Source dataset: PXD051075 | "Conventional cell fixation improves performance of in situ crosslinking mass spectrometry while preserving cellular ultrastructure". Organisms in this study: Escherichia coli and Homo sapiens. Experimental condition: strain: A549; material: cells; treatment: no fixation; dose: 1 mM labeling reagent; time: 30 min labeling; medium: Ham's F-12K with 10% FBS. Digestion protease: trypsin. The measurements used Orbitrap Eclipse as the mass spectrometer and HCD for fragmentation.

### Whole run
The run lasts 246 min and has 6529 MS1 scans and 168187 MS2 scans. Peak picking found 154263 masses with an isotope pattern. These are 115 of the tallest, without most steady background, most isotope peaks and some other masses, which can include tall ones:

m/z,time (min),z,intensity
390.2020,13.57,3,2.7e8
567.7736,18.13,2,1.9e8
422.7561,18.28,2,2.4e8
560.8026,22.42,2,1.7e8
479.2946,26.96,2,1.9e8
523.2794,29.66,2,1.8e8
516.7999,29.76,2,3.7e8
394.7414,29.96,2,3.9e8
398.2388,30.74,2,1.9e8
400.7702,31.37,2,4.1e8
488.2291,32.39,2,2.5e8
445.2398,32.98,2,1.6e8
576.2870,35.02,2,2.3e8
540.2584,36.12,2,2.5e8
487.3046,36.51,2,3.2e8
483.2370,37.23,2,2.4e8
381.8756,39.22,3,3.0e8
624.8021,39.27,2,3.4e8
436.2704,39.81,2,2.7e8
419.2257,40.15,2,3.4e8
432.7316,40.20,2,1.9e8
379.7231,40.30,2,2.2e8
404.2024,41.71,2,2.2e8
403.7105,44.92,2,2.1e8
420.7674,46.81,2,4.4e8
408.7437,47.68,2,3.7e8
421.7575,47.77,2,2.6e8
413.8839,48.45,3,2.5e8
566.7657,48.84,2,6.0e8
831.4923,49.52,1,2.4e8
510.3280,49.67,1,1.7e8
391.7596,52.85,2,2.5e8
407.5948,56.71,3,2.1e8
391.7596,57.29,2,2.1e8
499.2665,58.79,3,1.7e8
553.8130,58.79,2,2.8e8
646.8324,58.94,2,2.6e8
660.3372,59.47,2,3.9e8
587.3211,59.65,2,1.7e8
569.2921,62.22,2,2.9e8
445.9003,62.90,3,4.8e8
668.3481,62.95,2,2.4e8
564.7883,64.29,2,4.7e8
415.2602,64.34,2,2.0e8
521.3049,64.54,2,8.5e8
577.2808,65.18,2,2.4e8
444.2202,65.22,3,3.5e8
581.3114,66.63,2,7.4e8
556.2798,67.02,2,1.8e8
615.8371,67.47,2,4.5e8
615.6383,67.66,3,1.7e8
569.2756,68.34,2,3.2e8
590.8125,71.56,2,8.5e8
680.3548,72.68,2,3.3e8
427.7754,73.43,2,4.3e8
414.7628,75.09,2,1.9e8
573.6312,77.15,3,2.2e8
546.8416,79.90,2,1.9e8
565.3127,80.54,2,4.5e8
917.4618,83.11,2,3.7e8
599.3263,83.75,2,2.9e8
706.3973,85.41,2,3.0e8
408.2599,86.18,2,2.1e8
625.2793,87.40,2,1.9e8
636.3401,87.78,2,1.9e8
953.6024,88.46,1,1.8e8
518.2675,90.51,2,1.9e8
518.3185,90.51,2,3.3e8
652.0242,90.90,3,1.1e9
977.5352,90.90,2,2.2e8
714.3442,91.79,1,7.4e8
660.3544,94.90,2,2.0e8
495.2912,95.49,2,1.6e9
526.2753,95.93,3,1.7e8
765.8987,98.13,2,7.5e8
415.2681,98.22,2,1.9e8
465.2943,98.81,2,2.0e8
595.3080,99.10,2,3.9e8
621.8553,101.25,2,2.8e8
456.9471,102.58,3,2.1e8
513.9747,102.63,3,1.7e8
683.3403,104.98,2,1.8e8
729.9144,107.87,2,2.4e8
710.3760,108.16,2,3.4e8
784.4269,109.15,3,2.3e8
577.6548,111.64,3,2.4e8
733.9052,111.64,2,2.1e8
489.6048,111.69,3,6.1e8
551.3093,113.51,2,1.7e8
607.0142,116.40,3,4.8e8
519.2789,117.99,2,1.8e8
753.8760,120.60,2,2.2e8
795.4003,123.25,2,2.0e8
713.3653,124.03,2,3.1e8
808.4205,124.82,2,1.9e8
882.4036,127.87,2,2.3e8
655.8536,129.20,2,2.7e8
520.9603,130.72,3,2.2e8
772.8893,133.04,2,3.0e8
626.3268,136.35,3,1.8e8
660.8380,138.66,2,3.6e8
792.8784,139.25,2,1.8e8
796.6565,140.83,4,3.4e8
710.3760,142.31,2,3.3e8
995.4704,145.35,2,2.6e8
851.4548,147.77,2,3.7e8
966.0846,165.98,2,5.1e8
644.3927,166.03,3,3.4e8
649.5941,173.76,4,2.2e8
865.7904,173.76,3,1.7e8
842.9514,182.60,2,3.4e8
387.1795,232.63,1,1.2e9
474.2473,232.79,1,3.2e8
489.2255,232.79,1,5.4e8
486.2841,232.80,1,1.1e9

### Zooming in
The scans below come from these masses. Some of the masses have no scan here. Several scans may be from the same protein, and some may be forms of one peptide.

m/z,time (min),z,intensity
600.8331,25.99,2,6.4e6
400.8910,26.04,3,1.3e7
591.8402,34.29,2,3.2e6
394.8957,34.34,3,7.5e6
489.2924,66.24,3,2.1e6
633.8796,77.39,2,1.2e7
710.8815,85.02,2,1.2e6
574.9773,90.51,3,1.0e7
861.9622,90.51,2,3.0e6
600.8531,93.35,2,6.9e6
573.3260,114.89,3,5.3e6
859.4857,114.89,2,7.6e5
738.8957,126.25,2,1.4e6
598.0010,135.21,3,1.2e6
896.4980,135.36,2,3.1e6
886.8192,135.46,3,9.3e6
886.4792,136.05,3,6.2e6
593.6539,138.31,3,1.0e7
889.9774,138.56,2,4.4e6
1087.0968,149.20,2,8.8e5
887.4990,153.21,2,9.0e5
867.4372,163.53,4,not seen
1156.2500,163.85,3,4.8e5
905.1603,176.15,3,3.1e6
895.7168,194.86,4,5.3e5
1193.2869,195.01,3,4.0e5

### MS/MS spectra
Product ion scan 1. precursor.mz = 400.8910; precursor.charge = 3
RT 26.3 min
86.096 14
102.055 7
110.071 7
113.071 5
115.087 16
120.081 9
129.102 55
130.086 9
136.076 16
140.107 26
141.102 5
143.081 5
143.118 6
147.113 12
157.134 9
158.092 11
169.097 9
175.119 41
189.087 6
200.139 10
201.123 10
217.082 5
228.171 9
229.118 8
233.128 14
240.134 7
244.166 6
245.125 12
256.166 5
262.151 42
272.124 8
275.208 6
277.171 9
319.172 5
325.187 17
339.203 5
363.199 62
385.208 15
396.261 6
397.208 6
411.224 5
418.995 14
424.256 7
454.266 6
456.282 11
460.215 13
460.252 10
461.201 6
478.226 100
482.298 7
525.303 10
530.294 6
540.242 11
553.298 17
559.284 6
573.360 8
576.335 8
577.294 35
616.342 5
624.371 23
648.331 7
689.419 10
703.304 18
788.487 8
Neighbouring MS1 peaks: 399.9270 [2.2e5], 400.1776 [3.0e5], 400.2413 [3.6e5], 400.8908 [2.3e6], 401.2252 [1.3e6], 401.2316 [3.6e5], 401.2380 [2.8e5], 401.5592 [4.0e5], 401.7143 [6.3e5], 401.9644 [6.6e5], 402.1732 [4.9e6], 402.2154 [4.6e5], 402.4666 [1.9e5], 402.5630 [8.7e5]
Peak labels: 175.119 y_1 | 262.151 y_2 | 363.199 y_3 | 478.226 y_4 | 577.294 y_5 | 648.331 y_6 | 228.171 b_2 | 456.282 b_4 | 277.171 b_5^2 | 624.371 b_6 | 158.092 y_1-NH3 | 245.125 y_2-NH3 | 460.215 y_4-H2O | 461.201 y_4-NH3 | 559.284 y_5-H2O | 411.224 b_8-NH3^2 | 141.102 internal-PA-CO | 169.097 internal-PA | 189.087 internal-TS | 201.123 internal-VE-CO | 217.082 internal-DT | 229.118 internal-VE | 397.208 internal-VEPA | 454.266 internal-KVEP | 102.055 imm. E
Top candidate: VKVEPAVDTSR
How sure: very strong, 98%
From: Filamin-B (FLNB, O75369)

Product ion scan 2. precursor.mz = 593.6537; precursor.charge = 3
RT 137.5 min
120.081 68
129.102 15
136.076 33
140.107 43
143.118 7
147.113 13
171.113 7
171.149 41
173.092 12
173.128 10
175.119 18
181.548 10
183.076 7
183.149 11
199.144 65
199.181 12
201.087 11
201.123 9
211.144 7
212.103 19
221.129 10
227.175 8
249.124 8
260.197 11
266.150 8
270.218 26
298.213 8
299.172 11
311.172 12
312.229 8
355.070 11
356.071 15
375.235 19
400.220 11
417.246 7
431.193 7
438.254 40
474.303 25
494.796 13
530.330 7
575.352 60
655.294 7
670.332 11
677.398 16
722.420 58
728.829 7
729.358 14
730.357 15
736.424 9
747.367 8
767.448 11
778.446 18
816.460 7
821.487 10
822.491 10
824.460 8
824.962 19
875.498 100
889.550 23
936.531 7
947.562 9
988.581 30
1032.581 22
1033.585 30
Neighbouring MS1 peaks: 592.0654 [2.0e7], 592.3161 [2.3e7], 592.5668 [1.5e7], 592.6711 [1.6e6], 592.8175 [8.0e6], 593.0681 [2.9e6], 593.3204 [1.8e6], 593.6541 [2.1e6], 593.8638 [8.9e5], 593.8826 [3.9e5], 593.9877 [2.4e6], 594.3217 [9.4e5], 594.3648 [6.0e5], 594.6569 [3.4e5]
Peak labels: 175.119 y_1 | 375.235 y_3 | 474.303 y_4 | 575.352 y_5 | 722.420 y_6 | 821.487 y_7 | 1032.581 y_9 | 201.087 b_2 | 747.367 b_6 | 183.076 b_2-H2O | 431.193 b_4-H2O | 729.358 b_6-H2O | 173.092 a_2 | 311.172 internal-PNV | 400.220 internal-TNK(+56.03) | 120.081 imm. F | 822.491 y_7 isotope
Top candidate: EAFTNK(+56.03)PNVFTVVTR
How sure: strong, 90%
From: Filamin-B (FLNB, O75369)

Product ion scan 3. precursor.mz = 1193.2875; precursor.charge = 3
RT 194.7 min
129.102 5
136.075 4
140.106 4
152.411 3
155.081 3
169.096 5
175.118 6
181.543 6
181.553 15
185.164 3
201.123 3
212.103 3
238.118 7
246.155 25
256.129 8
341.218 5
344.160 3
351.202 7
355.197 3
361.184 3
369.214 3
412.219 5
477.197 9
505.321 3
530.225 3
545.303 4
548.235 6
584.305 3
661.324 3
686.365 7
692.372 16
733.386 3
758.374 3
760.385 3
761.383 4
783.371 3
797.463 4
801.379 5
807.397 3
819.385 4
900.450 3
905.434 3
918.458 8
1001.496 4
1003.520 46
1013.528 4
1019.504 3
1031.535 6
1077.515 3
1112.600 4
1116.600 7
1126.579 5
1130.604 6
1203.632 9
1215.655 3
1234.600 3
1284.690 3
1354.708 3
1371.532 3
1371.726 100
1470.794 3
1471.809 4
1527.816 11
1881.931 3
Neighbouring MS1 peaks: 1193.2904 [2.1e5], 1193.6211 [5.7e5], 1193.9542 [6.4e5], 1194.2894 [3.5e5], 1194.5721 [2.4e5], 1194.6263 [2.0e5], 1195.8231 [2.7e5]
Peak labels: 175.118 y_1 | 246.155 y_2 | 361.184 y_3 | 545.303 y_5 | 692.372 y_6 | 807.397 y_7 | 1003.520 y_9 | 1116.600 y_10 | 1203.632 y_11 | 1371.726 y_13 | 686.365 y_13^2 | 1470.794 y_14 | 1527.816 y_15 | 760.385 b_7 | 1031.535 b_9 | 1130.604 b_10 | 344.160 y_3-NH3 | 1354.708 y_13-NH3 | 1013.528 b_9-H2O | 1112.600 b_10-H2O | 1284.690 b_12-H2O | 185.164 a_2 | 155.081 internal-GP | 169.096 internal-PA | 201.123 internal-VT | 212.103 internal-GPG | 238.118 internal-PAS-H2O | 256.129 internal-PAS | 355.197 internal-PGLS | 369.214 internal-PASL | 477.197 internal-PTYD | 548.235 internal-PTYDA | 136.075 imm. Y | 1471.809 y_14 isotope
Top candidate: VLPTYDASK(+56.03)VTASGPGLSSYGVPASLPVDFAIDAR
How sure: weak, 40%
From: Filamin-B (FLNB, O75369), if the peptide is right

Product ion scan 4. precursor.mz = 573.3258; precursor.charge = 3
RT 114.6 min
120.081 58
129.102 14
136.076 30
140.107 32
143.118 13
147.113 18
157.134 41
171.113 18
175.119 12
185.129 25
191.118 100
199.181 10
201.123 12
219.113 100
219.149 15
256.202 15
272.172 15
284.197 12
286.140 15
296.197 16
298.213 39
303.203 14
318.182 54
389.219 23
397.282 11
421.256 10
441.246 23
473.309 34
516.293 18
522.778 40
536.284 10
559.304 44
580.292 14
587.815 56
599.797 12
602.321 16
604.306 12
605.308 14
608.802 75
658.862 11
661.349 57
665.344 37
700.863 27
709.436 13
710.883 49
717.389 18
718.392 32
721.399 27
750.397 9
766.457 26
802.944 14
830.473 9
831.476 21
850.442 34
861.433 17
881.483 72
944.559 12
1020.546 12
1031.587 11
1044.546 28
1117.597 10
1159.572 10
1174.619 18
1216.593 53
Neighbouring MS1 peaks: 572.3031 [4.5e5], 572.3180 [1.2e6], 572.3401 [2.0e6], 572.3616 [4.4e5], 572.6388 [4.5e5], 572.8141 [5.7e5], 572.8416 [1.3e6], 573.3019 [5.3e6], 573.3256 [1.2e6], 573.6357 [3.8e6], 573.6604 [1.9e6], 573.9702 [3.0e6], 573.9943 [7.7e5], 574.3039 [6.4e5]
Peak labels: 175.119 y_1 | 421.256 y_3 | 536.284 y_4 | 721.399 y_6 | 850.442 y_7 | 1020.546 y_9 | 1117.597 y_10 | 559.304 y_10^2 | 1174.619 y_11 | 587.815 y_11^2 | 661.349 y_12^2 | 710.883 y_13^2 | 802.944 y_14^2 | 298.213 b_2 | 397.282 b_3 | 120.081 imm. F
Top candidate: IK(+56.03)VFGPGIEGKDVFR
How sure: strong, 90%
From: Filamin-B (FLNB, O75369)

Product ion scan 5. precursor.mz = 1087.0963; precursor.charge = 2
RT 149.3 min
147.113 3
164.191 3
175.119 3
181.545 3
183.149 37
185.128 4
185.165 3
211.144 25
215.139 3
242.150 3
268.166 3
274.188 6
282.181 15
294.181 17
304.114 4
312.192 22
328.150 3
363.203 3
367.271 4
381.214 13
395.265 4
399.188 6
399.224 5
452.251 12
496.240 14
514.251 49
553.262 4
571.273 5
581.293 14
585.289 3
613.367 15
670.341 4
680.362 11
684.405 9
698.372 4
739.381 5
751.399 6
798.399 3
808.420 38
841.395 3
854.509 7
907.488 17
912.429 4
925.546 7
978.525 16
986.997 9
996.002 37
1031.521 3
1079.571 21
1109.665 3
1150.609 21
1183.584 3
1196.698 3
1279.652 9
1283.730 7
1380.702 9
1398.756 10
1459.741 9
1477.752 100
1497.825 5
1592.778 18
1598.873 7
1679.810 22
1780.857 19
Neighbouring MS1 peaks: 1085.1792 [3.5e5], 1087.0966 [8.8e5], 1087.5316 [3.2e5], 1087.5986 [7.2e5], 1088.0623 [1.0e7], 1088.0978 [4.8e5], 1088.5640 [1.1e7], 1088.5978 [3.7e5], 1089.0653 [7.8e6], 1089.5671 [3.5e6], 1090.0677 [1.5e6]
Peak labels: 175.119 y_1 | 274.188 y_2 | 613.367 y_5 | 684.405 y_6 | 854.509 y_8 | 925.546 y_9 | 1109.665 y_10 | 1196.698 y_11 | 1283.730 y_12 | 1398.756 y_13 | 1497.825 y_14 | 1598.873 y_15 | 185.165 a_2
Top candidate: VLQSFTVDSSK(+56.03)AGLAPLEVR
How sure: weak, 40%
From: Filamin-B (FLNB, O75369), if the peptide is right

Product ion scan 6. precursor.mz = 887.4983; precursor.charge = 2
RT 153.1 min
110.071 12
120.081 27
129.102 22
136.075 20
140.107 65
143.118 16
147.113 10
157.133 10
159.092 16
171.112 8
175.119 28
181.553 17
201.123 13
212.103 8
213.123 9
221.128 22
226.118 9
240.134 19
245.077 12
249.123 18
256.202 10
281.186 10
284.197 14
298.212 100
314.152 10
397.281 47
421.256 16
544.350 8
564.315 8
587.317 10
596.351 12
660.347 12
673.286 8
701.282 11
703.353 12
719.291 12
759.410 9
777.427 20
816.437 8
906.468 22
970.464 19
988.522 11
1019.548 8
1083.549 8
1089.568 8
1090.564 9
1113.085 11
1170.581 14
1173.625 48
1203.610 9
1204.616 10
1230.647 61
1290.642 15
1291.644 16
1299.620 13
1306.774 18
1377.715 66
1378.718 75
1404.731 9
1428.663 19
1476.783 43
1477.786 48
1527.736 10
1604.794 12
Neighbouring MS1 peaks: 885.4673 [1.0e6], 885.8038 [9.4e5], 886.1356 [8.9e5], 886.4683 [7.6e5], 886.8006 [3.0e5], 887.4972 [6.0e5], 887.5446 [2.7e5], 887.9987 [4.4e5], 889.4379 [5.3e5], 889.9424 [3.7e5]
Against scan 4, the neutral mass is about 56.03 Da heavier. Shared peaks include scan 4's b_2, b_3, y_1 and y_3. Moved by the same mass, divided by the ion's charge: scan 4's y_6 to 777.427, y_7 to 906.468, y_10 to 1173.625, y_10^2 to 587.317, y_11 to 1230.647.
Peak labels: 175.119 y_1 | 421.256 y_3 | 777.427 y_6 | 906.468 y_7 | 1019.548 y_8 | 1173.625 y_10 | 587.317 y_10^2 | 1230.647 y_11 | 1377.715 y_12 | 1476.783 y_13 | 298.212 b_2 | 397.281 b_3 | 544.350 b_4 | 759.410 y_6-H2O | 281.186 b_2-NH3 | 143.118 internal-GI-CO | 171.112 internal-GI | 212.103 internal-GPG | 256.202 internal-K(+56.03)V-CO | 284.197 internal-K(+56.03)V | 120.081 imm. F | 1378.718 y_12 isotope | 1477.786 y_13 isotope
Top candidate: IK(+56.03)VFGPGIEGK(+56.03)DVFR
How sure: strong, 90%
From: Filamin-B (FLNB, O75369)

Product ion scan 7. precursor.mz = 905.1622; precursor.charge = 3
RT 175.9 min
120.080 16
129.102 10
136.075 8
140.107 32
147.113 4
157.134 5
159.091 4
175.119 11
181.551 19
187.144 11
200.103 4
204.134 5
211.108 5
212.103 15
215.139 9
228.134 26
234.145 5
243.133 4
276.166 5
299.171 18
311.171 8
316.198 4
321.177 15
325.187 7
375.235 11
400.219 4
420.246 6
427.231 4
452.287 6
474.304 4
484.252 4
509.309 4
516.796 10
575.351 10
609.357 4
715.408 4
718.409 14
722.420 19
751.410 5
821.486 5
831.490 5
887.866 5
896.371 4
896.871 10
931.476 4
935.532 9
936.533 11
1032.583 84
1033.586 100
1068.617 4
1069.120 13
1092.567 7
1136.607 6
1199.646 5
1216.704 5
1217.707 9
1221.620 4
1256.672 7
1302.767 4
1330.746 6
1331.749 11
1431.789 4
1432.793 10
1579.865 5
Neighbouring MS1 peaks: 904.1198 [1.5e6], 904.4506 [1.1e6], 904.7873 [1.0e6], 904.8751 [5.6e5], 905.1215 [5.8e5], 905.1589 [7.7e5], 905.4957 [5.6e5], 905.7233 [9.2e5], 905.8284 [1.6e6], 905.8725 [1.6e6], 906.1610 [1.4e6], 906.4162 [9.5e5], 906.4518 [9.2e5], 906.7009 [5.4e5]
Relative to scan 2, the neutral mass is about 934.53 Da heavier. Recurring here: that scan's y_1, y_3, y_4, y_5, y_6, y_7 and y_9.
Peak labels: 175.119 y_1 | 276.166 y_2 | 375.235 y_3 | 474.304 y_4 | 575.351 y_5 | 722.420 y_6 | 821.486 y_7 | 1032.583 y_9 | 516.796 y_9^2 | 1216.704 y_10 | 1330.746 y_11 | 1431.789 y_12 | 228.134 b_2 | 299.171 b_3 | 427.231 b_4 | 484.252 b_5 | 751.410 b_8 | 935.532 b_9 | 1199.646 y_21-NH3^2 | 211.108 b_2-NH3 | 212.103 internal-GPG | 311.171 internal-PNV | 325.187 internal-GPGL | 400.219 internal-TNK(+56.03) | 452.287 internal-PGLK(+56.03) | 120.080 imm. F | 1033.586 y_9 isotope
Top candidate: VQAQGPGLK(+56.03)EAFTNK(+56.03)PNVFTVVTR
How sure: strong, 90%
From: Filamin-B (FLNB, O75369)

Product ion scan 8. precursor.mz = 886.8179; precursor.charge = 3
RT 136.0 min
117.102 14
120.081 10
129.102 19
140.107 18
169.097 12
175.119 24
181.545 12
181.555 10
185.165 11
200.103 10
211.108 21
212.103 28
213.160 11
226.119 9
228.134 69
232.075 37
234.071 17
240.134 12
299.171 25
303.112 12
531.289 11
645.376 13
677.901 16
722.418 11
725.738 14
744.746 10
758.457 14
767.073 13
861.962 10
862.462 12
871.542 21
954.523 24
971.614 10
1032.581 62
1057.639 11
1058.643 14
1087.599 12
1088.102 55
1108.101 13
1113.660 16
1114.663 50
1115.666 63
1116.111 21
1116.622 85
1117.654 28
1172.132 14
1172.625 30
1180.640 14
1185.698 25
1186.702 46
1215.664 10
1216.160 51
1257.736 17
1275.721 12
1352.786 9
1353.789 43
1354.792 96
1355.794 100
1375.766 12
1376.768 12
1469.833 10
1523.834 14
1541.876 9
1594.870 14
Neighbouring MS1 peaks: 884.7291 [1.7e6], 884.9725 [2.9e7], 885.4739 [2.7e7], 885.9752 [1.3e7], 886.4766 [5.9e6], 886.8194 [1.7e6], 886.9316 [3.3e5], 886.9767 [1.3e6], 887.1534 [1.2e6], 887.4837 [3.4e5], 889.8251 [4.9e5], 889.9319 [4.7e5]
Peak labels: 175.119 y_1 | 722.418 y_6 | 1032.581 y_9 | 1375.766 y_12 | 861.962 y_15^2 | 954.523 y_16^2 | 1088.102 y_19^2 | 1116.622 y_20^2 | 1180.640 y_21^2 | 1216.160 y_22^2 | 228.134 b_2 | 299.171 b_3 | 862.462 b_16^2 | 1108.101 y_20-NH3^2 | 1172.132 y_21-NH3^2 | 211.108 b_2-NH3 | 212.103 internal-GPG | 120.081 imm. F | 1172.625 y_21-NH3^2 isotope | 1376.768 y_12 isotope
Top candidate: VQAQGPGLK(+57.02)EAFTNKPNVFTVVTR
How sure: weak, 40%
From: Filamin-B (FLNB, O75369), if the peptide is right

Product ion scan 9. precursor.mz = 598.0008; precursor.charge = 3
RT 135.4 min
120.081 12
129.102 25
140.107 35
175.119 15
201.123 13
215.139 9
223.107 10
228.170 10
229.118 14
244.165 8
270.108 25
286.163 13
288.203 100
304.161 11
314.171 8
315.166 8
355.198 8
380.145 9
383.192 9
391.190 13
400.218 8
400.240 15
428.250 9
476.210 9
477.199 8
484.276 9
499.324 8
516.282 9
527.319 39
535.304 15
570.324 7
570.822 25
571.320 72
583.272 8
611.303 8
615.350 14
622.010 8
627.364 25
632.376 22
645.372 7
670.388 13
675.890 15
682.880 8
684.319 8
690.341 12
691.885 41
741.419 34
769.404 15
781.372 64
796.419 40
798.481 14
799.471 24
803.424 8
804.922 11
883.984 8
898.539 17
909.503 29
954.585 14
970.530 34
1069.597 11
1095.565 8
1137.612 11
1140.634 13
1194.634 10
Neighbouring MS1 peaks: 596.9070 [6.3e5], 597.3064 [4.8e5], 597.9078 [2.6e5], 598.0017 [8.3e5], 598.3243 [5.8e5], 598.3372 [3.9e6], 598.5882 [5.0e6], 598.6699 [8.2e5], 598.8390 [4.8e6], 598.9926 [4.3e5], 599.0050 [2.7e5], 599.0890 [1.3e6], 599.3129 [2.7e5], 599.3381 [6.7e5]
Peak labels: 583.272 y_5 | 684.319 y_6 | 781.372 y_7 | 391.190 y_7^2 | 516.282 b_4 | 615.350 b_5 | 799.471 b_6 | 400.240 b_6^2 | 898.539 b_7 | 129.102 y_1-H2O | 120.081 imm. F
Top candidate: SPFK(+56.03)VK(+56.03)VLPTYDASK
How sure: moderate, 75%
From: Filamin-B (FLNB, O75369), if the peptide is right

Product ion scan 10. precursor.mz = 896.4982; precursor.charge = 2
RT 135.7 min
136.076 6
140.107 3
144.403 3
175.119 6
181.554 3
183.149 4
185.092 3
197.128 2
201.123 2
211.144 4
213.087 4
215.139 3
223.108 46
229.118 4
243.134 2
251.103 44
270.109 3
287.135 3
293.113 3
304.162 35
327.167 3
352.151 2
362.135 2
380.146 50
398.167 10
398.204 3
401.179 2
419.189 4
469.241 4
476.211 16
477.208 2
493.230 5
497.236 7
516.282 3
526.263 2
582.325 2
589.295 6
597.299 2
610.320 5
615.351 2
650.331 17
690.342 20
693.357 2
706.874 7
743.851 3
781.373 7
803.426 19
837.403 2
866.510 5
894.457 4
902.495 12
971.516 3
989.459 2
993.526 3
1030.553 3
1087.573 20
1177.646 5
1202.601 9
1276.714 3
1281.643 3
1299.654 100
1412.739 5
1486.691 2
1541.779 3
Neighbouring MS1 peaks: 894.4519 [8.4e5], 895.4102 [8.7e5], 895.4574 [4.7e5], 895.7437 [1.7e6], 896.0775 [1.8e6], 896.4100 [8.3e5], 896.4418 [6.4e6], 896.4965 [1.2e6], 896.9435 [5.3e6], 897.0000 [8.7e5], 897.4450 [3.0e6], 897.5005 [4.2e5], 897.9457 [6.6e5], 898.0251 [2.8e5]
Peak labels: 837.403 y_7 | 1177.646 y_10 | 1276.714 y_11 | 185.092 b_2 | 516.282 b_4 | 615.351 b_5 | 304.162 a_3 | 136.076 imm. Y
Top candidate: SPFK(+56.03)VKVLPTYDASK(+56.03)
How sure: very weak, 35%
From: Filamin-B (FLNB, O75369), if the peptide is right

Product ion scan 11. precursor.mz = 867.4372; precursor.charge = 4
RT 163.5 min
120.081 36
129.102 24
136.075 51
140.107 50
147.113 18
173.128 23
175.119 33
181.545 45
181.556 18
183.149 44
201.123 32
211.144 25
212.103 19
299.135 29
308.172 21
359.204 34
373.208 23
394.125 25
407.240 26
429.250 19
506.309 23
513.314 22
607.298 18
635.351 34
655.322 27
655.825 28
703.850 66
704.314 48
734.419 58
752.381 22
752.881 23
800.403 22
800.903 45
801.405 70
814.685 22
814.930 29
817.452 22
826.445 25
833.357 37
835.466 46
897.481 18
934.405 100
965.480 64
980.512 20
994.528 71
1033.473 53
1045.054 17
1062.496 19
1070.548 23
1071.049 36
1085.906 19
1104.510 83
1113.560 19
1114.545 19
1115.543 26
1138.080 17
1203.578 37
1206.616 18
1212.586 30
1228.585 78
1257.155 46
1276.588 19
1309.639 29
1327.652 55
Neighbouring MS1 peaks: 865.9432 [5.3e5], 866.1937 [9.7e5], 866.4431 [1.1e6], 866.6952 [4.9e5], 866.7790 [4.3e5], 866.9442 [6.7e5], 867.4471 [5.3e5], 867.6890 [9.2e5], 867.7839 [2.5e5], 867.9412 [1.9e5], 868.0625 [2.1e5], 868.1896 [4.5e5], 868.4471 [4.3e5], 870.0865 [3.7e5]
Peak labels: 175.119 y_1 | 359.204 y_3 | 704.314 y_6 | 833.357 y_7 | 934.405 y_8 | 1033.473 y_9 | 1104.510 y_10 | 1203.578 y_11 | 965.480 y_17^2 | 1070.548 y_19^2 | 308.172 b_3 | 407.240 b_4 | 506.309 b_5 | 635.351 b_6 | 734.419 b_7 | 835.466 b_8 | 1113.560 b_10 | 1228.585 b_11 | 1327.652 b_12 | 817.452 b_8-H2O | 980.512 b_9-H2O | 1309.639 b_12-H2O | 655.322 b_12-H2O^2 | 703.850 b_13-H2O^2 | 173.128 internal-VT-CO | 183.149 internal-PI-CO | 201.123 internal-VT | 211.144 internal-PI | 212.103 internal-PN | 299.135 internal-PNS | 394.125 internal-YDD | 429.250 internal-PFK(+56.03) | 120.081 imm. F | 136.075 imm. Y | 655.825 b_12-H2O^2 isotope | 1071.049 y_19^2 isotope
Top candidate: GLHVVEVTYDDVPIPNSPFK(+56.03)VAVTEGC(+57.02)QPSR
How sure: strong, 85%
From: Filamin-B (FLNB, O75369)

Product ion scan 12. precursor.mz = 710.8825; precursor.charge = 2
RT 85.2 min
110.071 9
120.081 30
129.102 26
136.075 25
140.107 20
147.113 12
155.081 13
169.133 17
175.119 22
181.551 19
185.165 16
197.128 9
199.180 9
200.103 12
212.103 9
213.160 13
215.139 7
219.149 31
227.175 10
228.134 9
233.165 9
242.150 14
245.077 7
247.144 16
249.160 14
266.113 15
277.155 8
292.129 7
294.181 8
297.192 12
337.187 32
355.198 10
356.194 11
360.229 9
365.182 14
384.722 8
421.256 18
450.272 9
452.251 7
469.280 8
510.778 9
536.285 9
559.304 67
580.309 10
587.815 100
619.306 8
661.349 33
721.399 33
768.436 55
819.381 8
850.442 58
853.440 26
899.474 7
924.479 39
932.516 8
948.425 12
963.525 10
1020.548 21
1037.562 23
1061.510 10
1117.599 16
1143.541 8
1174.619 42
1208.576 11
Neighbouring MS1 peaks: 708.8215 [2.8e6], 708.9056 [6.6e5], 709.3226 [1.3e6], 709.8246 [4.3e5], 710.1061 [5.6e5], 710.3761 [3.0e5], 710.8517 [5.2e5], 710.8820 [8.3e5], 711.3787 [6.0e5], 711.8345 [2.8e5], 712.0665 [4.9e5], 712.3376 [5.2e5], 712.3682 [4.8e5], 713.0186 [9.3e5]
Relative to scan 4, the neutral mass is about 297.21 Da lighter. Shared peaks include scan 4's y_6, y_7, y_9, y_10, y_10^2, y_11, y_11^2 and y_12^2.
Peak labels: 175.119 y_1 | 421.256 y_3 | 536.285 y_4 | 721.399 y_6 | 850.442 y_7 | 963.525 y_8 | 1020.548 y_9 | 510.778 y_9^2 | 1117.599 y_10 | 559.304 y_10^2 | 1174.619 y_11 | 587.815 y_11^2 | 661.349 y_12^2 | 247.144 b_2 | 219.149 a_2 | 155.081 internal-GP | 212.103 internal-GPG | 120.081 imm. F
Top candidate: VFGPGIEGKDVFR
How sure: very strong, 99%
From: Filamin-B (FLNB, O75369)

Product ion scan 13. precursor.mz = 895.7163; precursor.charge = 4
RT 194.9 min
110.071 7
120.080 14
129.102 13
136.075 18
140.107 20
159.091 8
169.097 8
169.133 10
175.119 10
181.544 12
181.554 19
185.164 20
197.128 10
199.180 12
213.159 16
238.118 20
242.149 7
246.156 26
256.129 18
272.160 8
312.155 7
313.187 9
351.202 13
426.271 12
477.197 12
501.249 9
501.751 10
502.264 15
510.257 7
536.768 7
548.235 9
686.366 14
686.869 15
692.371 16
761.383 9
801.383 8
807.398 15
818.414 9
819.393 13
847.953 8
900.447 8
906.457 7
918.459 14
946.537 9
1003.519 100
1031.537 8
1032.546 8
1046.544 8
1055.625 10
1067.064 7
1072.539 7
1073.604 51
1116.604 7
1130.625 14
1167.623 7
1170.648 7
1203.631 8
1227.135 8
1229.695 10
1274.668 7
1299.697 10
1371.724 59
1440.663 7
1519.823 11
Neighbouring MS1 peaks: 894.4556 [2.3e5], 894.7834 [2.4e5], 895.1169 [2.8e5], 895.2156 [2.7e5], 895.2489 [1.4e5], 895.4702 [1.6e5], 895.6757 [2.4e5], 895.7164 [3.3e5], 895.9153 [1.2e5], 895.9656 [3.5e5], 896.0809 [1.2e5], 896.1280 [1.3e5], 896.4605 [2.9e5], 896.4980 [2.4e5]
Peak labels: 175.119 y_1 | 246.156 y_2 | 692.371 y_6 | 807.398 y_7 | 906.457 y_8 | 1003.519 y_9 | 502.264 y_9^2 | 1116.604 y_10 | 1203.631 y_11 | 1274.668 y_12 | 1371.724 y_13 | 686.366 y_13^2 | 213.159 b_2 | 1031.537 b_9 | 185.164 a_2 | 169.097 internal-PA | 169.133 internal-VP-CO | 197.128 internal-VP | 238.118 internal-PAS-H2O | 256.129 internal-PAS | 272.160 internal-SK(+56.03) | 312.155 internal-PVD | 477.197 internal-PTYD | 548.235 internal-PTYDA | 120.080 imm. F | 136.075 imm. Y | 686.869 y_13^2 isotope | 1032.546 b_9 isotope
Top candidate: VLPTYDASK(+56.03)VTASGPGLSSYGVPASLPVDFAIDAR as its M+2 isotope
How sure: weak, 40%
From: Filamin-B (FLNB, O75369), if the peptide is right

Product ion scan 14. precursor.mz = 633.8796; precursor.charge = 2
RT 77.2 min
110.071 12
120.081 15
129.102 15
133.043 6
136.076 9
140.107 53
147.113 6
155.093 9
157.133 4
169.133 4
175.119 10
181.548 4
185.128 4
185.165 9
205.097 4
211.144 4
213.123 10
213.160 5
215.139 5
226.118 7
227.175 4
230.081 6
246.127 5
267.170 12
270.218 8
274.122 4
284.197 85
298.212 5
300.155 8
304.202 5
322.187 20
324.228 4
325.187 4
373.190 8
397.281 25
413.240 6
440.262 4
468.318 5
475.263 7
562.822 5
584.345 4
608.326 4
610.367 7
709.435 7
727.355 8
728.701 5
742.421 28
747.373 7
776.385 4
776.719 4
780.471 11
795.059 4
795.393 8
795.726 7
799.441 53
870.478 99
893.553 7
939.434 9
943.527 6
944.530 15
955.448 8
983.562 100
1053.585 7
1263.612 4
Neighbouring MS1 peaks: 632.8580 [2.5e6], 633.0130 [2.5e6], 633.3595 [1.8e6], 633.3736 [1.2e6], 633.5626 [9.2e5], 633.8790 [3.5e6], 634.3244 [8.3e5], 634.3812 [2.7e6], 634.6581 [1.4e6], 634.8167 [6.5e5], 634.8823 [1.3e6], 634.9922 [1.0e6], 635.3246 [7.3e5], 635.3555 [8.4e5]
Peak labels: 175.119 y_1 | 475.263 y_5 | 742.421 y_8 | 799.441 y_9 | 870.478 y_10 | 983.562 y_11 | 584.345 y_12^2 | 284.197 b_2 | 397.281 b_3 | 468.318 b_4 | 267.170 b_2-NH3 | 157.133 internal-IA-CO | 185.128 internal-IA | 226.118 internal-AGP | 270.218 internal-K(+56.03)I-CO | 298.212 internal-K(+56.03)I | 325.187 internal-GPGL
Top candidate: VK(+56.03)IAGPGLGSGVR
How sure: strong, 90%
From: Filamin-B (FLNB, O75369)

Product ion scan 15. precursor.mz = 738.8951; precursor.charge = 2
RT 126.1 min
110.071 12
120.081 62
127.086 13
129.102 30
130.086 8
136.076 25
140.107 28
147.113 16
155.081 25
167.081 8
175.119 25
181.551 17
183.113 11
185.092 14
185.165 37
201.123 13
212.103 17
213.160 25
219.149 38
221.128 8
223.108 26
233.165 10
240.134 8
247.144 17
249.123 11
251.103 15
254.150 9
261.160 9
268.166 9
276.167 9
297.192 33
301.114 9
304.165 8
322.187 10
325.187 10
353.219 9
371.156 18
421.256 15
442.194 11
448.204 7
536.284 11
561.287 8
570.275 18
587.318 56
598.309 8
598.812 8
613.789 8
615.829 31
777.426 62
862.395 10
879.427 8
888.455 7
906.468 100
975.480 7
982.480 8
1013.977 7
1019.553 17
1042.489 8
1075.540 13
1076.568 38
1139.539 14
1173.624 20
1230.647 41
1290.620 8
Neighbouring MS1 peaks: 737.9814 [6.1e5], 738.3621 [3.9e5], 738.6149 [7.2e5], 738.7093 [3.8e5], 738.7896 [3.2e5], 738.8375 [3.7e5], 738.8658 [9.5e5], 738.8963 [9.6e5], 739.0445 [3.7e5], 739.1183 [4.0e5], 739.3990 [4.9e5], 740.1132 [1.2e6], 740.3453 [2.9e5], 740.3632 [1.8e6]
Against scan 12, this peptide measures about 56.03 Da heavier. The peaks in common include that scan's b_2, y_1, y_3 and y_4. Shifted by that mass: scan 12's y_6 to 777.426, y_7 to 906.468, y_8 to 1019.553, y_9 to 1076.568, y_10 to 1173.624.
Peak labels: 175.119 y_1 | 322.187 y_2 | 421.256 y_3 | 536.284 y_4 | 777.426 y_6 | 906.468 y_7 | 1019.553 y_8 | 1076.568 y_9 | 1173.624 y_10 | 587.318 y_10^2 | 1230.647 y_11 | 615.829 y_11^2 | 247.144 b_2 | 304.165 b_3 | 888.455 y_7-H2O | 219.149 a_2 | 276.167 a_3 | 127.086 internal-GP-CO | 155.081 internal-GP | 212.103 internal-GPG | 268.166 internal-PGI | 325.187 internal-GPGI | 120.081 imm. F
Top candidate: VFGPGIEGK(+56.03)DVFR
How sure: strong, 90%
From: Filamin-B (FLNB, O75369)

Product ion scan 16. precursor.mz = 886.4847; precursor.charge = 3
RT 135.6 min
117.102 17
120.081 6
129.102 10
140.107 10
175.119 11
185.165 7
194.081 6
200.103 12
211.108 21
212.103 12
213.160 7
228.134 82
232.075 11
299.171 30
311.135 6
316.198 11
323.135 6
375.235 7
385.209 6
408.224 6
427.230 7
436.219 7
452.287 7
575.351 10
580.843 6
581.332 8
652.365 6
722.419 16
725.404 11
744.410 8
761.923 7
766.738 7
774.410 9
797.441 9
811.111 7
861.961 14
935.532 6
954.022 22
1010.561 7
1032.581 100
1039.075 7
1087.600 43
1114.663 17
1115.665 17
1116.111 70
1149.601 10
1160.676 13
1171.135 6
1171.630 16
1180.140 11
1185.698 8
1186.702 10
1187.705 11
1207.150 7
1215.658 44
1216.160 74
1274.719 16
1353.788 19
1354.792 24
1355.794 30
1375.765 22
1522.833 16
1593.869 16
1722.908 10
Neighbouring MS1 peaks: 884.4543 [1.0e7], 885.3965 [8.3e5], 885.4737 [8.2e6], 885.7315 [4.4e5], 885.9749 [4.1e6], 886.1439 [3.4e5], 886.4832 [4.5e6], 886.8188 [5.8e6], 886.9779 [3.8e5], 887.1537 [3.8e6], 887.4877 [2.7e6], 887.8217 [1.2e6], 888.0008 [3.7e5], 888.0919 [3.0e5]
Relative to scan 7, this peptide measures about 56.03 Da lighter. Shared peaks include scan 7's b_3, b_4, b_9, y_1, y_3, y_5, y_6 and y_9. Shifted by that mass: that scan's y_10 to 1160.676, y_11 to 1274.719, y_12 to 1375.765.
Peak labels: 175.119 y_1 | 375.235 y_3 | 575.351 y_5 | 722.419 y_6 | 1032.581 y_9 | 1160.676 y_10 | 580.843 y_10^2 | 1274.719 y_11 | 1375.765 y_12 | 1522.833 y_13 | 761.923 y_13^2 | 1593.869 y_14 | 797.441 y_14^2 | 954.022 y_16^2 | 1010.561 y_17^2 | 1039.075 y_18^2 | 1087.600 y_19^2 | 1116.111 y_20^2 | 1180.140 y_21^2 | 1215.658 y_22^2 | 228.134 b_2 | 299.171 b_3 | 427.230 b_4 | 935.532 b_9 | 1722.908 b_16 | 861.961 b_16^2 | 1171.135 y_21-H2O^2 | 1171.630 y_21-NH3^2 | 1207.150 y_22-NH3^2 | 211.108 b_2-NH3 | 200.103 internal-QA | 212.103 internal-PN | 385.209 internal-K(+56.03)EA | 452.287 internal-PGLK(+56.03) | 581.332 internal-PGLK(+56.03)E | 652.365 internal-PGLK(+56.03)EA | 120.081 imm. F | 1216.160 y_22^2 isotope
Top candidate: VQAQGPGLK(+56.03)EAFTNKPNVFTVVTR
How sure: strong, 90%
From: Filamin-B (FLNB, O75369)

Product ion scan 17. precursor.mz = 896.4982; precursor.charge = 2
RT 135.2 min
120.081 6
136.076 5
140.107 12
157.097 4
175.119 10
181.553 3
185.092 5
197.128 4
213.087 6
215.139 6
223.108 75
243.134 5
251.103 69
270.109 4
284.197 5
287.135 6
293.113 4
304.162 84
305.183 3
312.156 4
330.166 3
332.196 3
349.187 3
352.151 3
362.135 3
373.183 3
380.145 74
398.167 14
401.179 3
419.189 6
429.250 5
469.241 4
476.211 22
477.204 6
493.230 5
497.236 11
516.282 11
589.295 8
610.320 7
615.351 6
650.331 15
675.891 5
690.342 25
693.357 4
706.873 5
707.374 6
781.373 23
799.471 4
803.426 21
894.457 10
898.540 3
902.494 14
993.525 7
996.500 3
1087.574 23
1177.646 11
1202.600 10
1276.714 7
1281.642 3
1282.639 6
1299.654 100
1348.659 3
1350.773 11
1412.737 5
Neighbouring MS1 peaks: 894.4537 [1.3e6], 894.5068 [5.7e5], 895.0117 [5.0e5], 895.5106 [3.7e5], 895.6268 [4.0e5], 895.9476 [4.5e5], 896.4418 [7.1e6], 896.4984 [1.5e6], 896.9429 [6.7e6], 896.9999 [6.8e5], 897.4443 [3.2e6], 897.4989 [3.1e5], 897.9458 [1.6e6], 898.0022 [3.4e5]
Peak labels: 305.183 y_3 | 781.373 y_7 | 894.457 y_8 | 993.525 y_9 | 1177.646 y_10 | 1276.714 y_11 | 185.092 b_2 | 516.282 b_4 | 615.351 b_5 | 799.471 b_6 | 898.540 b_7 | 157.097 a_2 | 362.135 internal-TYD-H2O | 380.145 internal-TYD | 429.250 internal-PFK(+56.03) | 120.081 imm. F | 136.076 imm. Y
Top candidate: SPFK(+56.03)VK(+56.03)VLPTYDASK
How sure: moderate, 75%
From: Filamin-B (FLNB, O75369), if the peptide is right

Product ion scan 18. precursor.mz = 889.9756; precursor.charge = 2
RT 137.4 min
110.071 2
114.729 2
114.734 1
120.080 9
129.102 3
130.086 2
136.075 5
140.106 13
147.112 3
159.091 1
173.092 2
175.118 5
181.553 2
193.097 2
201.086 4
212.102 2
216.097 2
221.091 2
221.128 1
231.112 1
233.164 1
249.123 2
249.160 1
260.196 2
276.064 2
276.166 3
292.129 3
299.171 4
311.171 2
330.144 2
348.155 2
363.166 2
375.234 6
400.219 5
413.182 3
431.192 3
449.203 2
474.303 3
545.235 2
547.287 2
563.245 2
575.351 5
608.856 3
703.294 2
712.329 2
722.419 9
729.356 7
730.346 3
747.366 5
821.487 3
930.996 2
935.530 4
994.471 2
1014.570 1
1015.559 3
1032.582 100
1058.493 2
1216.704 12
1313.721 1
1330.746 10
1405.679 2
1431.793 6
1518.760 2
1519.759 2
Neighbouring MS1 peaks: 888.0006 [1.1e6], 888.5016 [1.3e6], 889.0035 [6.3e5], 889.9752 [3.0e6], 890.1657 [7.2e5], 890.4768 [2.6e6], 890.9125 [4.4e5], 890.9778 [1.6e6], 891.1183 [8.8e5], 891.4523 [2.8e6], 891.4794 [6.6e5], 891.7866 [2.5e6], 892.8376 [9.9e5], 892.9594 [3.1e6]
Same neutral mass as scan 2, at another charge and at about the same time. Recurring here: that scan's b_6, y_1, y_3, y_4, y_5, y_6, y_7 and y_9.
Peak labels: 175.118 y_1 | 276.166 y_2 | 375.234 y_3 | 474.303 y_4 | 575.351 y_5 | 722.419 y_6 | 821.487 y_7 | 935.530 y_8 | 1032.582 y_9 | 1216.704 y_10 | 608.856 y_10^2 | 1330.746 y_11 | 1431.793 y_12 | 201.086 b_2 | 348.155 b_3 | 449.203 b_4 | 563.245 b_5 | 747.366 b_6 | 1014.570 y_9-H2O | 1015.559 y_9-NH3 | 1313.721 y_11-NH3 | 330.144 b_3-H2O | 431.192 b_4-H2O | 545.235 b_5-H2O | 729.356 b_6-H2O | 730.346 b_6-NH3 | 173.092 a_2 | 212.102 internal-PN | 216.097 internal-TN | 221.128 internal-FT-CO | 231.112 internal-FT-H2O | 249.123 internal-FT | 299.171 internal-NK(+56.03) | 311.171 internal-PNV | 363.166 internal-FTN | 400.219 internal-TNK(+56.03) | 547.287 internal-FTNK(+56.03) | 120.080 imm. F
Top candidate: EAFTNK(+56.03)PNVFTVVTR
How sure: strong, 90%
From: Filamin-B (FLNB, O75369)

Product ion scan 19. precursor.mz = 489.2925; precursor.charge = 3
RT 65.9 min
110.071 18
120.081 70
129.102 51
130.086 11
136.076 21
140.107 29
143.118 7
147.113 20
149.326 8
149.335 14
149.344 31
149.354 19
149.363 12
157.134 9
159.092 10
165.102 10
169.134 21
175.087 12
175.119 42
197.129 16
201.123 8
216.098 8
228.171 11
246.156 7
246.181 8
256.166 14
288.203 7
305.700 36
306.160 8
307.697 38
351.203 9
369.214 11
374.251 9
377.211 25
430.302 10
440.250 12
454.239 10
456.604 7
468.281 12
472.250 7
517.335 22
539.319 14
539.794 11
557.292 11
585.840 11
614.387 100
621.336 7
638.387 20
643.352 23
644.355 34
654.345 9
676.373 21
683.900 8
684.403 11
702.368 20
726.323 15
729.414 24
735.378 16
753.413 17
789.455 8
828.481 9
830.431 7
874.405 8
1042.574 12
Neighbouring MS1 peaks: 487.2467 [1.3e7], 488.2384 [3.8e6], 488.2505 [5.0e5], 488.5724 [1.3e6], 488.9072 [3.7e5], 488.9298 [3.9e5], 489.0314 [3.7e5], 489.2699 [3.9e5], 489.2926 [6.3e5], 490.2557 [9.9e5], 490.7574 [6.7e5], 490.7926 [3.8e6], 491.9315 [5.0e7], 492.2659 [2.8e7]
Peak labels: 147.113 y_1 | 246.181 y_2 | 430.302 y_3 | 517.335 y_4 | 614.387 y_5 | 307.697 y_5^2 | 729.414 y_6 | 828.481 y_7 | 1042.574 y_9 | 585.840 y_10^2 | 683.900 y_12^2 | 197.129 b_2 | 539.319 b_5 | 638.387 b_6 | 129.102 y_1-H2O | 130.086 y_1-NH3 | 228.171 y_2-H2O | 169.134 a_2 | 351.203 internal-PSK(+56.03)-H2O | 369.214 internal-PSK(+56.03) | 440.250 internal-PVKD | 468.281 internal-PSK(+56.03)V | 684.403 y_12^2 isotope
Top candidate: VPVKDVVDPSK(+56.03)VK
How sure: strong, 90%
From: Filamin-B (FLNB, O75369)

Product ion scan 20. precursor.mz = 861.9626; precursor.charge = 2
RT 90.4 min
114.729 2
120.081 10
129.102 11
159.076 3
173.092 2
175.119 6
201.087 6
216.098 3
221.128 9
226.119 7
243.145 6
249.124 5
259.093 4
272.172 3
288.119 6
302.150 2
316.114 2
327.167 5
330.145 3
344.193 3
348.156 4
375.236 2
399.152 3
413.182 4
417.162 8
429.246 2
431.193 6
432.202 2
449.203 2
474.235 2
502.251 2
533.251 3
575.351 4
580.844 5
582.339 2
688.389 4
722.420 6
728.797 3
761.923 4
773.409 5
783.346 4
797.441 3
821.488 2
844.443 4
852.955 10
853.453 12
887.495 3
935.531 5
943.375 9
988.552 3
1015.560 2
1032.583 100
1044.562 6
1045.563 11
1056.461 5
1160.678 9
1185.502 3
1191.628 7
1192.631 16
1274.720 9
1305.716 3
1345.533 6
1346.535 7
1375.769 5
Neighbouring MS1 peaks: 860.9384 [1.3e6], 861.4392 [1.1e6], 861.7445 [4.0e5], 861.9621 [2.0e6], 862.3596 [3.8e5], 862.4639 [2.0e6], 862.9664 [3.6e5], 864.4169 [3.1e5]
Against scan 18, the neutral mass is about 56.03 Da lighter. Shared peaks include that scan's b_4, y_1, y_3, y_5, y_6, y_7, y_8 and y_9. Moved by the same mass, divided by the ion's charge: scan 18's y_10 to 1160.678, y_10^2 to 580.844, y_11 to 1274.720, y_12 to 1375.769.
Peak labels: 175.119 y_1 | 375.236 y_3 | 575.351 y_5 | 722.420 y_6 | 821.488 y_7 | 935.531 y_8 | 1032.583 y_9 | 1160.678 y_10 | 580.844 y_10^2 | 1274.720 y_11 | 1375.769 y_12 | 688.389 y_12^2 | 761.923 y_13^2 | 797.441 y_14^2 | 201.087 b_2 | 348.156 b_3 | 449.203 b_4 | 1015.560 y_9-NH3 | 330.145 b_3-H2O | 431.193 b_4-H2O | 173.092 a_2 | 852.955 prec-H2O^2 | 853.453 prec-NH3^2 | 216.098 internal-TN | 221.128 internal-FT-CO | 243.145 internal-NK | 249.124 internal-FT | 344.193 internal-TNK | 120.081 imm. F
Top candidate: EAFTNKPNVFTVVTR
How sure: very strong, 99%
From: Filamin-B (FLNB, O75369)
Likely also present: TGEEIFGTIGMRPNAK, charge 2, m/z 860.94; its peaks: 159.076 b_2 | 288.119 b_3 | 417.162 b_4 | 429.246 y_4 | 773.409 y_7 | 1044.562 y_10 | 1191.628 y_11

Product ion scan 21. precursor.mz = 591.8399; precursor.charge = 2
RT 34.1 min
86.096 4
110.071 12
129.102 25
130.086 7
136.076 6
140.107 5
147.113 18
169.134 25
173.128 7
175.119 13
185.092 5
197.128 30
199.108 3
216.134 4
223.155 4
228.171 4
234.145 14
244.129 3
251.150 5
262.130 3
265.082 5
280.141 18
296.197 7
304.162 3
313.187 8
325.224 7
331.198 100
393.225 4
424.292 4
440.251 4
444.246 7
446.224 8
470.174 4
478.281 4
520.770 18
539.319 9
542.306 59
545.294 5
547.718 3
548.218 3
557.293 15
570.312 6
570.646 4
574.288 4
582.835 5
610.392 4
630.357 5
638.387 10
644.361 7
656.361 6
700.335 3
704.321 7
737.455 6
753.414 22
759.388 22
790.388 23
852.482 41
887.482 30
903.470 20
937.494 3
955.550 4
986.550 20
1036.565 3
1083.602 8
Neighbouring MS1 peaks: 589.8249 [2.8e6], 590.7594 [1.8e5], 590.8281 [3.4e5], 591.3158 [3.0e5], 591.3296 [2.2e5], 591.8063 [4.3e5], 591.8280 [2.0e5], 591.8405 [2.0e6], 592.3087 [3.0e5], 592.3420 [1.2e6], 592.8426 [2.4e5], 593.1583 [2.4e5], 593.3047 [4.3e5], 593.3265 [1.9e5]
Compared with scan 19, the neutral mass is about 283.19 Da lighter. The peaks in common include scan 19's b_2, b_5, b_6 and y_1. Shifted by that mass: scan 19's y_4 to 234.145 (y_2 here), y_5 to 331.198 (y_3 here), y_6 to 446.224 (y_4 here), y_7 to 545.294 (y_5 here), y_9 to 759.388 (y_7 here).
Peak labels: 147.113 y_1 | 234.145 y_2 | 331.198 y_3 | 446.224 y_4 | 545.294 y_5 | 644.361 y_6 | 759.388 y_7 | 887.482 y_8 | 444.246 y_8^2 | 986.550 y_9 | 1083.602 y_10 | 542.306 y_10^2 | 197.128 b_2 | 296.197 b_3 | 424.292 b_4 | 539.319 b_5 | 638.387 b_6 | 737.455 b_7 | 852.482 b_8 | 1036.565 b_10 | 129.102 y_1-H2O | 130.086 y_1-NH3 | 216.134 y_2-H2O | 313.187 y_3-H2O | 169.134 a_2 | 610.392 a_6 | 582.835 prec-H2O^2 | 185.092 internal-PS | 228.171 internal-VK | 244.129 internal-KD | 325.224 internal-PVK | 440.251 internal-PVKD
Top candidate: VPVKDVVDPSK
How sure: very strong, 99%
From: Filamin-B (FLNB, O75369)
Likely also present: AAHLC(+57.02)AEAALR, charge 2, m/z 591.81; its peaks: 175.119 y_1 | 280.141 b_3 | 393.225 b_4 | 630.357 y_6 | 790.388 y_7 | 903.470 y_8

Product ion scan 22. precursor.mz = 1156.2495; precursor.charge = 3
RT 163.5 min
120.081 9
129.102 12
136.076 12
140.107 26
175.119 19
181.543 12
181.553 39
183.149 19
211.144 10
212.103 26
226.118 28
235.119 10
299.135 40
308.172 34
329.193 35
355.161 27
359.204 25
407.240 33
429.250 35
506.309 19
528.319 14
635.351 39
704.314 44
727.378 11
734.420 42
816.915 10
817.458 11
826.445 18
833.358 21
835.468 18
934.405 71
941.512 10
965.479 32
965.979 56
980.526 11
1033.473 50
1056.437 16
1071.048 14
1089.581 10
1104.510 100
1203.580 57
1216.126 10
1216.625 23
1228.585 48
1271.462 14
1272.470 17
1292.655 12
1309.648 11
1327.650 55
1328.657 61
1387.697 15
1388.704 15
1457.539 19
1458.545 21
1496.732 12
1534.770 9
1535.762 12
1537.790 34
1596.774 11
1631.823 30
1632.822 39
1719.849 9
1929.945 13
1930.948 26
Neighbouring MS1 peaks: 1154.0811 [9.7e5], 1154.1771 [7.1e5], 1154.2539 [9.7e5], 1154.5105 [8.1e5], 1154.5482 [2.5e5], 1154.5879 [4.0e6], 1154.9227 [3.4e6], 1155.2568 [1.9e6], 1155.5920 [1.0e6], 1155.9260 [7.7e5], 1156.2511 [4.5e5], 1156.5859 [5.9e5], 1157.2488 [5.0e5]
The same neutral mass as scan 11, in a different charge state and at about the same time. The peaks in common include that scan's y_3, y_6, y_7, y_8, y_9, y_10, y_11 and y_17^2.
Peak labels: 175.119 y_1 | 359.204 y_3 | 704.314 y_6 | 833.358 y_7 | 934.405 y_8 | 1033.473 y_9 | 1104.510 y_10 | 1203.580 y_11 | 1387.697 y_12 | 1534.770 y_13 | 1631.823 y_14 | 1929.945 y_17 | 965.479 y_17^2 | 308.172 b_3 | 407.240 b_4 | 506.309 b_5 | 635.351 b_6 | 734.420 b_7 | 835.468 b_8 | 1228.585 b_11 | 1327.650 b_12 | 1537.790 b_14 | 817.458 b_8-H2O | 980.526 b_9-H2O | 1309.648 b_12-H2O | 183.149 internal-PI-CO | 211.144 internal-PI | 212.103 internal-PN | 226.118 internal-QP | 299.135 internal-PNS | 429.250 internal-PFK(+56.03) | 528.319 internal-PFK(+56.03)V | 727.378 internal-PNSPFK(+56.03) | 120.081 imm. F | 136.076 imm. Y | 965.979 y_17^2 isotope | 1328.657 b_12 isotope | 1388.704 y_12 isotope | 1535.762 y_13 isotope | 1632.822 y_14 isotope | 1930.948 y_17 isotope
Top candidate: GLHVVEVTYDDVPIPNSPFK(+56.03)VAVTEGC(+57.02)QPSR
How sure: strong, 90%
From: Filamin-B (FLNB, O75369)

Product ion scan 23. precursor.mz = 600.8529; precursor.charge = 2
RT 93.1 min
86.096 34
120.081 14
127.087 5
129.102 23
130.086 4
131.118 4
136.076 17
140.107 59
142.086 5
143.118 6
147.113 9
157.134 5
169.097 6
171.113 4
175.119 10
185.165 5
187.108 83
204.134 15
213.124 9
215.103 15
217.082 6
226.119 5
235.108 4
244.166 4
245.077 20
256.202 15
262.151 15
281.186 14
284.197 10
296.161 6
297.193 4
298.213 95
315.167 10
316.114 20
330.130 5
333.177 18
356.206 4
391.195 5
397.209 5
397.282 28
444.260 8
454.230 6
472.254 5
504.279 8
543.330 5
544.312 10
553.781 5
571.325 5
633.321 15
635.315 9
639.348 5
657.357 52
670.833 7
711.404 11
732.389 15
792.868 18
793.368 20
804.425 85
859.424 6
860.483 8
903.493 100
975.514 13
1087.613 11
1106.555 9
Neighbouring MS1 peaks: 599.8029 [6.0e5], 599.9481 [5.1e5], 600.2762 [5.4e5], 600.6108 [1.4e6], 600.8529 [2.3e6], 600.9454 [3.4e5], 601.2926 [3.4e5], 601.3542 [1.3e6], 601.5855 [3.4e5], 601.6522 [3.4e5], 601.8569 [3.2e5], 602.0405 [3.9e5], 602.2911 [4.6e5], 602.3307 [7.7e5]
Compared with scan 4, this peptide measures about 517.26 Da lighter. The peaks in common include scan 4's b_2 and b_3. Shifted by that mass, divided by the ion's charge: scan 4's y_6 to 204.134 (y_2 here), y_7 to 333.177 (y_3 here), y_11 to 657.357 (y_7 here), y_14^2 to 544.312 (y_10^2 here).
Peak labels: 147.113 y_1 | 204.134 y_2 | 333.177 y_3 | 657.357 y_7 | 804.425 y_8 | 903.493 y_9 | 1087.613 y_10 | 544.312 y_10^2 | 298.213 b_2 | 397.282 b_3 | 129.102 y_1-H2O | 130.086 y_1-NH3 | 187.108 y_2-NH3 | 315.167 y_3-H2O | 639.348 y_7-H2O | 281.186 b_2-NH3 | 143.118 internal-GI-CO | 171.113 internal-GI | 256.202 internal-K(+56.03)V-CO | 284.197 internal-K(+56.03)V | 397.209 internal-PGIE | 454.230 internal-PGIEG | 86.096 imm. L/I | 120.081 imm. F
Top candidate: IK(+56.03)VFGPGIEGK
How sure: strong, 90%
From: Filamin-B (FLNB, O75369)

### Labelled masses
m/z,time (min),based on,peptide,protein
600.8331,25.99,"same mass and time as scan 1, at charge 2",VKVEPAVDTSR,FLNB
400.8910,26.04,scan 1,VKVEPAVDTSR,FLNB
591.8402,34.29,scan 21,VPVKDVVDPSK,FLNB
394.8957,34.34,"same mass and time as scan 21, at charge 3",VPVKDVVDPSK,FLNB
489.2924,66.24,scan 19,VPVKDVVDPSK(+56.03)VK,FLNB
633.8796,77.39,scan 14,VK(+56.03)IAGPGLGSGVR,FLNB
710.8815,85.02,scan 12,VFGPGIEGKDVFR,FLNB
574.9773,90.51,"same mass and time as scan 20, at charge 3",EAFTNKPNVFTVVTR,FLNB
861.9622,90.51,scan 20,EAFTNKPNVFTVVTR,FLNB
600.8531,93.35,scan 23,IK(+56.03)VFGPGIEGK,FLNB
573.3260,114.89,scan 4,IK(+56.03)VFGPGIEGKDVFR,FLNB
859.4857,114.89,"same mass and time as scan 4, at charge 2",IK(+56.03)VFGPGIEGKDVFR,FLNB
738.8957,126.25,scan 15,VFGPGIEGK(+56.03)DVFR,FLNB
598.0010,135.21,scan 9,SPFK(+56.03)VK(+56.03)VLPTYDASK (uncertain),"FLNB, if the peptide is right"
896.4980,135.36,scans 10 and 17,SPFK(+56.03)VK(+56.03)VLPTYDASK (uncertain),"FLNB, if the peptide is right"
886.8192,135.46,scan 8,VQAQGPGLK(+57.02)EAFTNKPNVFTVVTR (only a guess),"FLNB, if the peptide is right"
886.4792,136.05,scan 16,VQAQGPGLK(+56.03)EAFTNKPNVFTVVTR,FLNB
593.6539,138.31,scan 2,EAFTNK(+56.03)PNVFTVVTR,FLNB
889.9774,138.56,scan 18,EAFTNK(+56.03)PNVFTVVTR,FLNB
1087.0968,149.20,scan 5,VLQSFTVDSSK(+56.03)AGLAPLEVR (only a guess),"FLNB, if the peptide is right"
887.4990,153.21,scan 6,IK(+56.03)VFGPGIEGK(+56.03)DVFR,FLNB
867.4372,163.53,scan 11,GLHVVEVTYDDVPIPNSPFK(+56.03)VAVTEGC(+57.02)QPSR,FLNB
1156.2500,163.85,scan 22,GLHVVEVTYDDVPIPNSPFK(+56.03)VAVTEGC(+57.02)QPSR,FLNB
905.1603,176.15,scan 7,VQAQGPGLK(+56.03)EAFTNK(+56.03)PNVFTVVTR,FLNB
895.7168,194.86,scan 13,VLPTYDASK(+56.03)VTASGPGLSSYGVPASLPVDFAIDAR as its M+2 isotope (only a guess),"FLNB, if the peptide is right"
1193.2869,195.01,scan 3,VLPTYDASK(+56.03)VTASGPGLSSYGVPASLPVDFAIDAR (only a guess),"FLNB, if the peptide is right"

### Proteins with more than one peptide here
- Scans 1, 2, 4, 6, 7, 11, 12, 14, 15, 16, 18, 19, 20, 21, 22 and 23: 10 peptides of Filamin-B (FLNB, O75369). These scans cover residues 1220-1245, 1300-1354 and 1413-1436 of its 2602 residues. Scans 3, 5, 8, 9, 10, 13 and 17 may belong here too.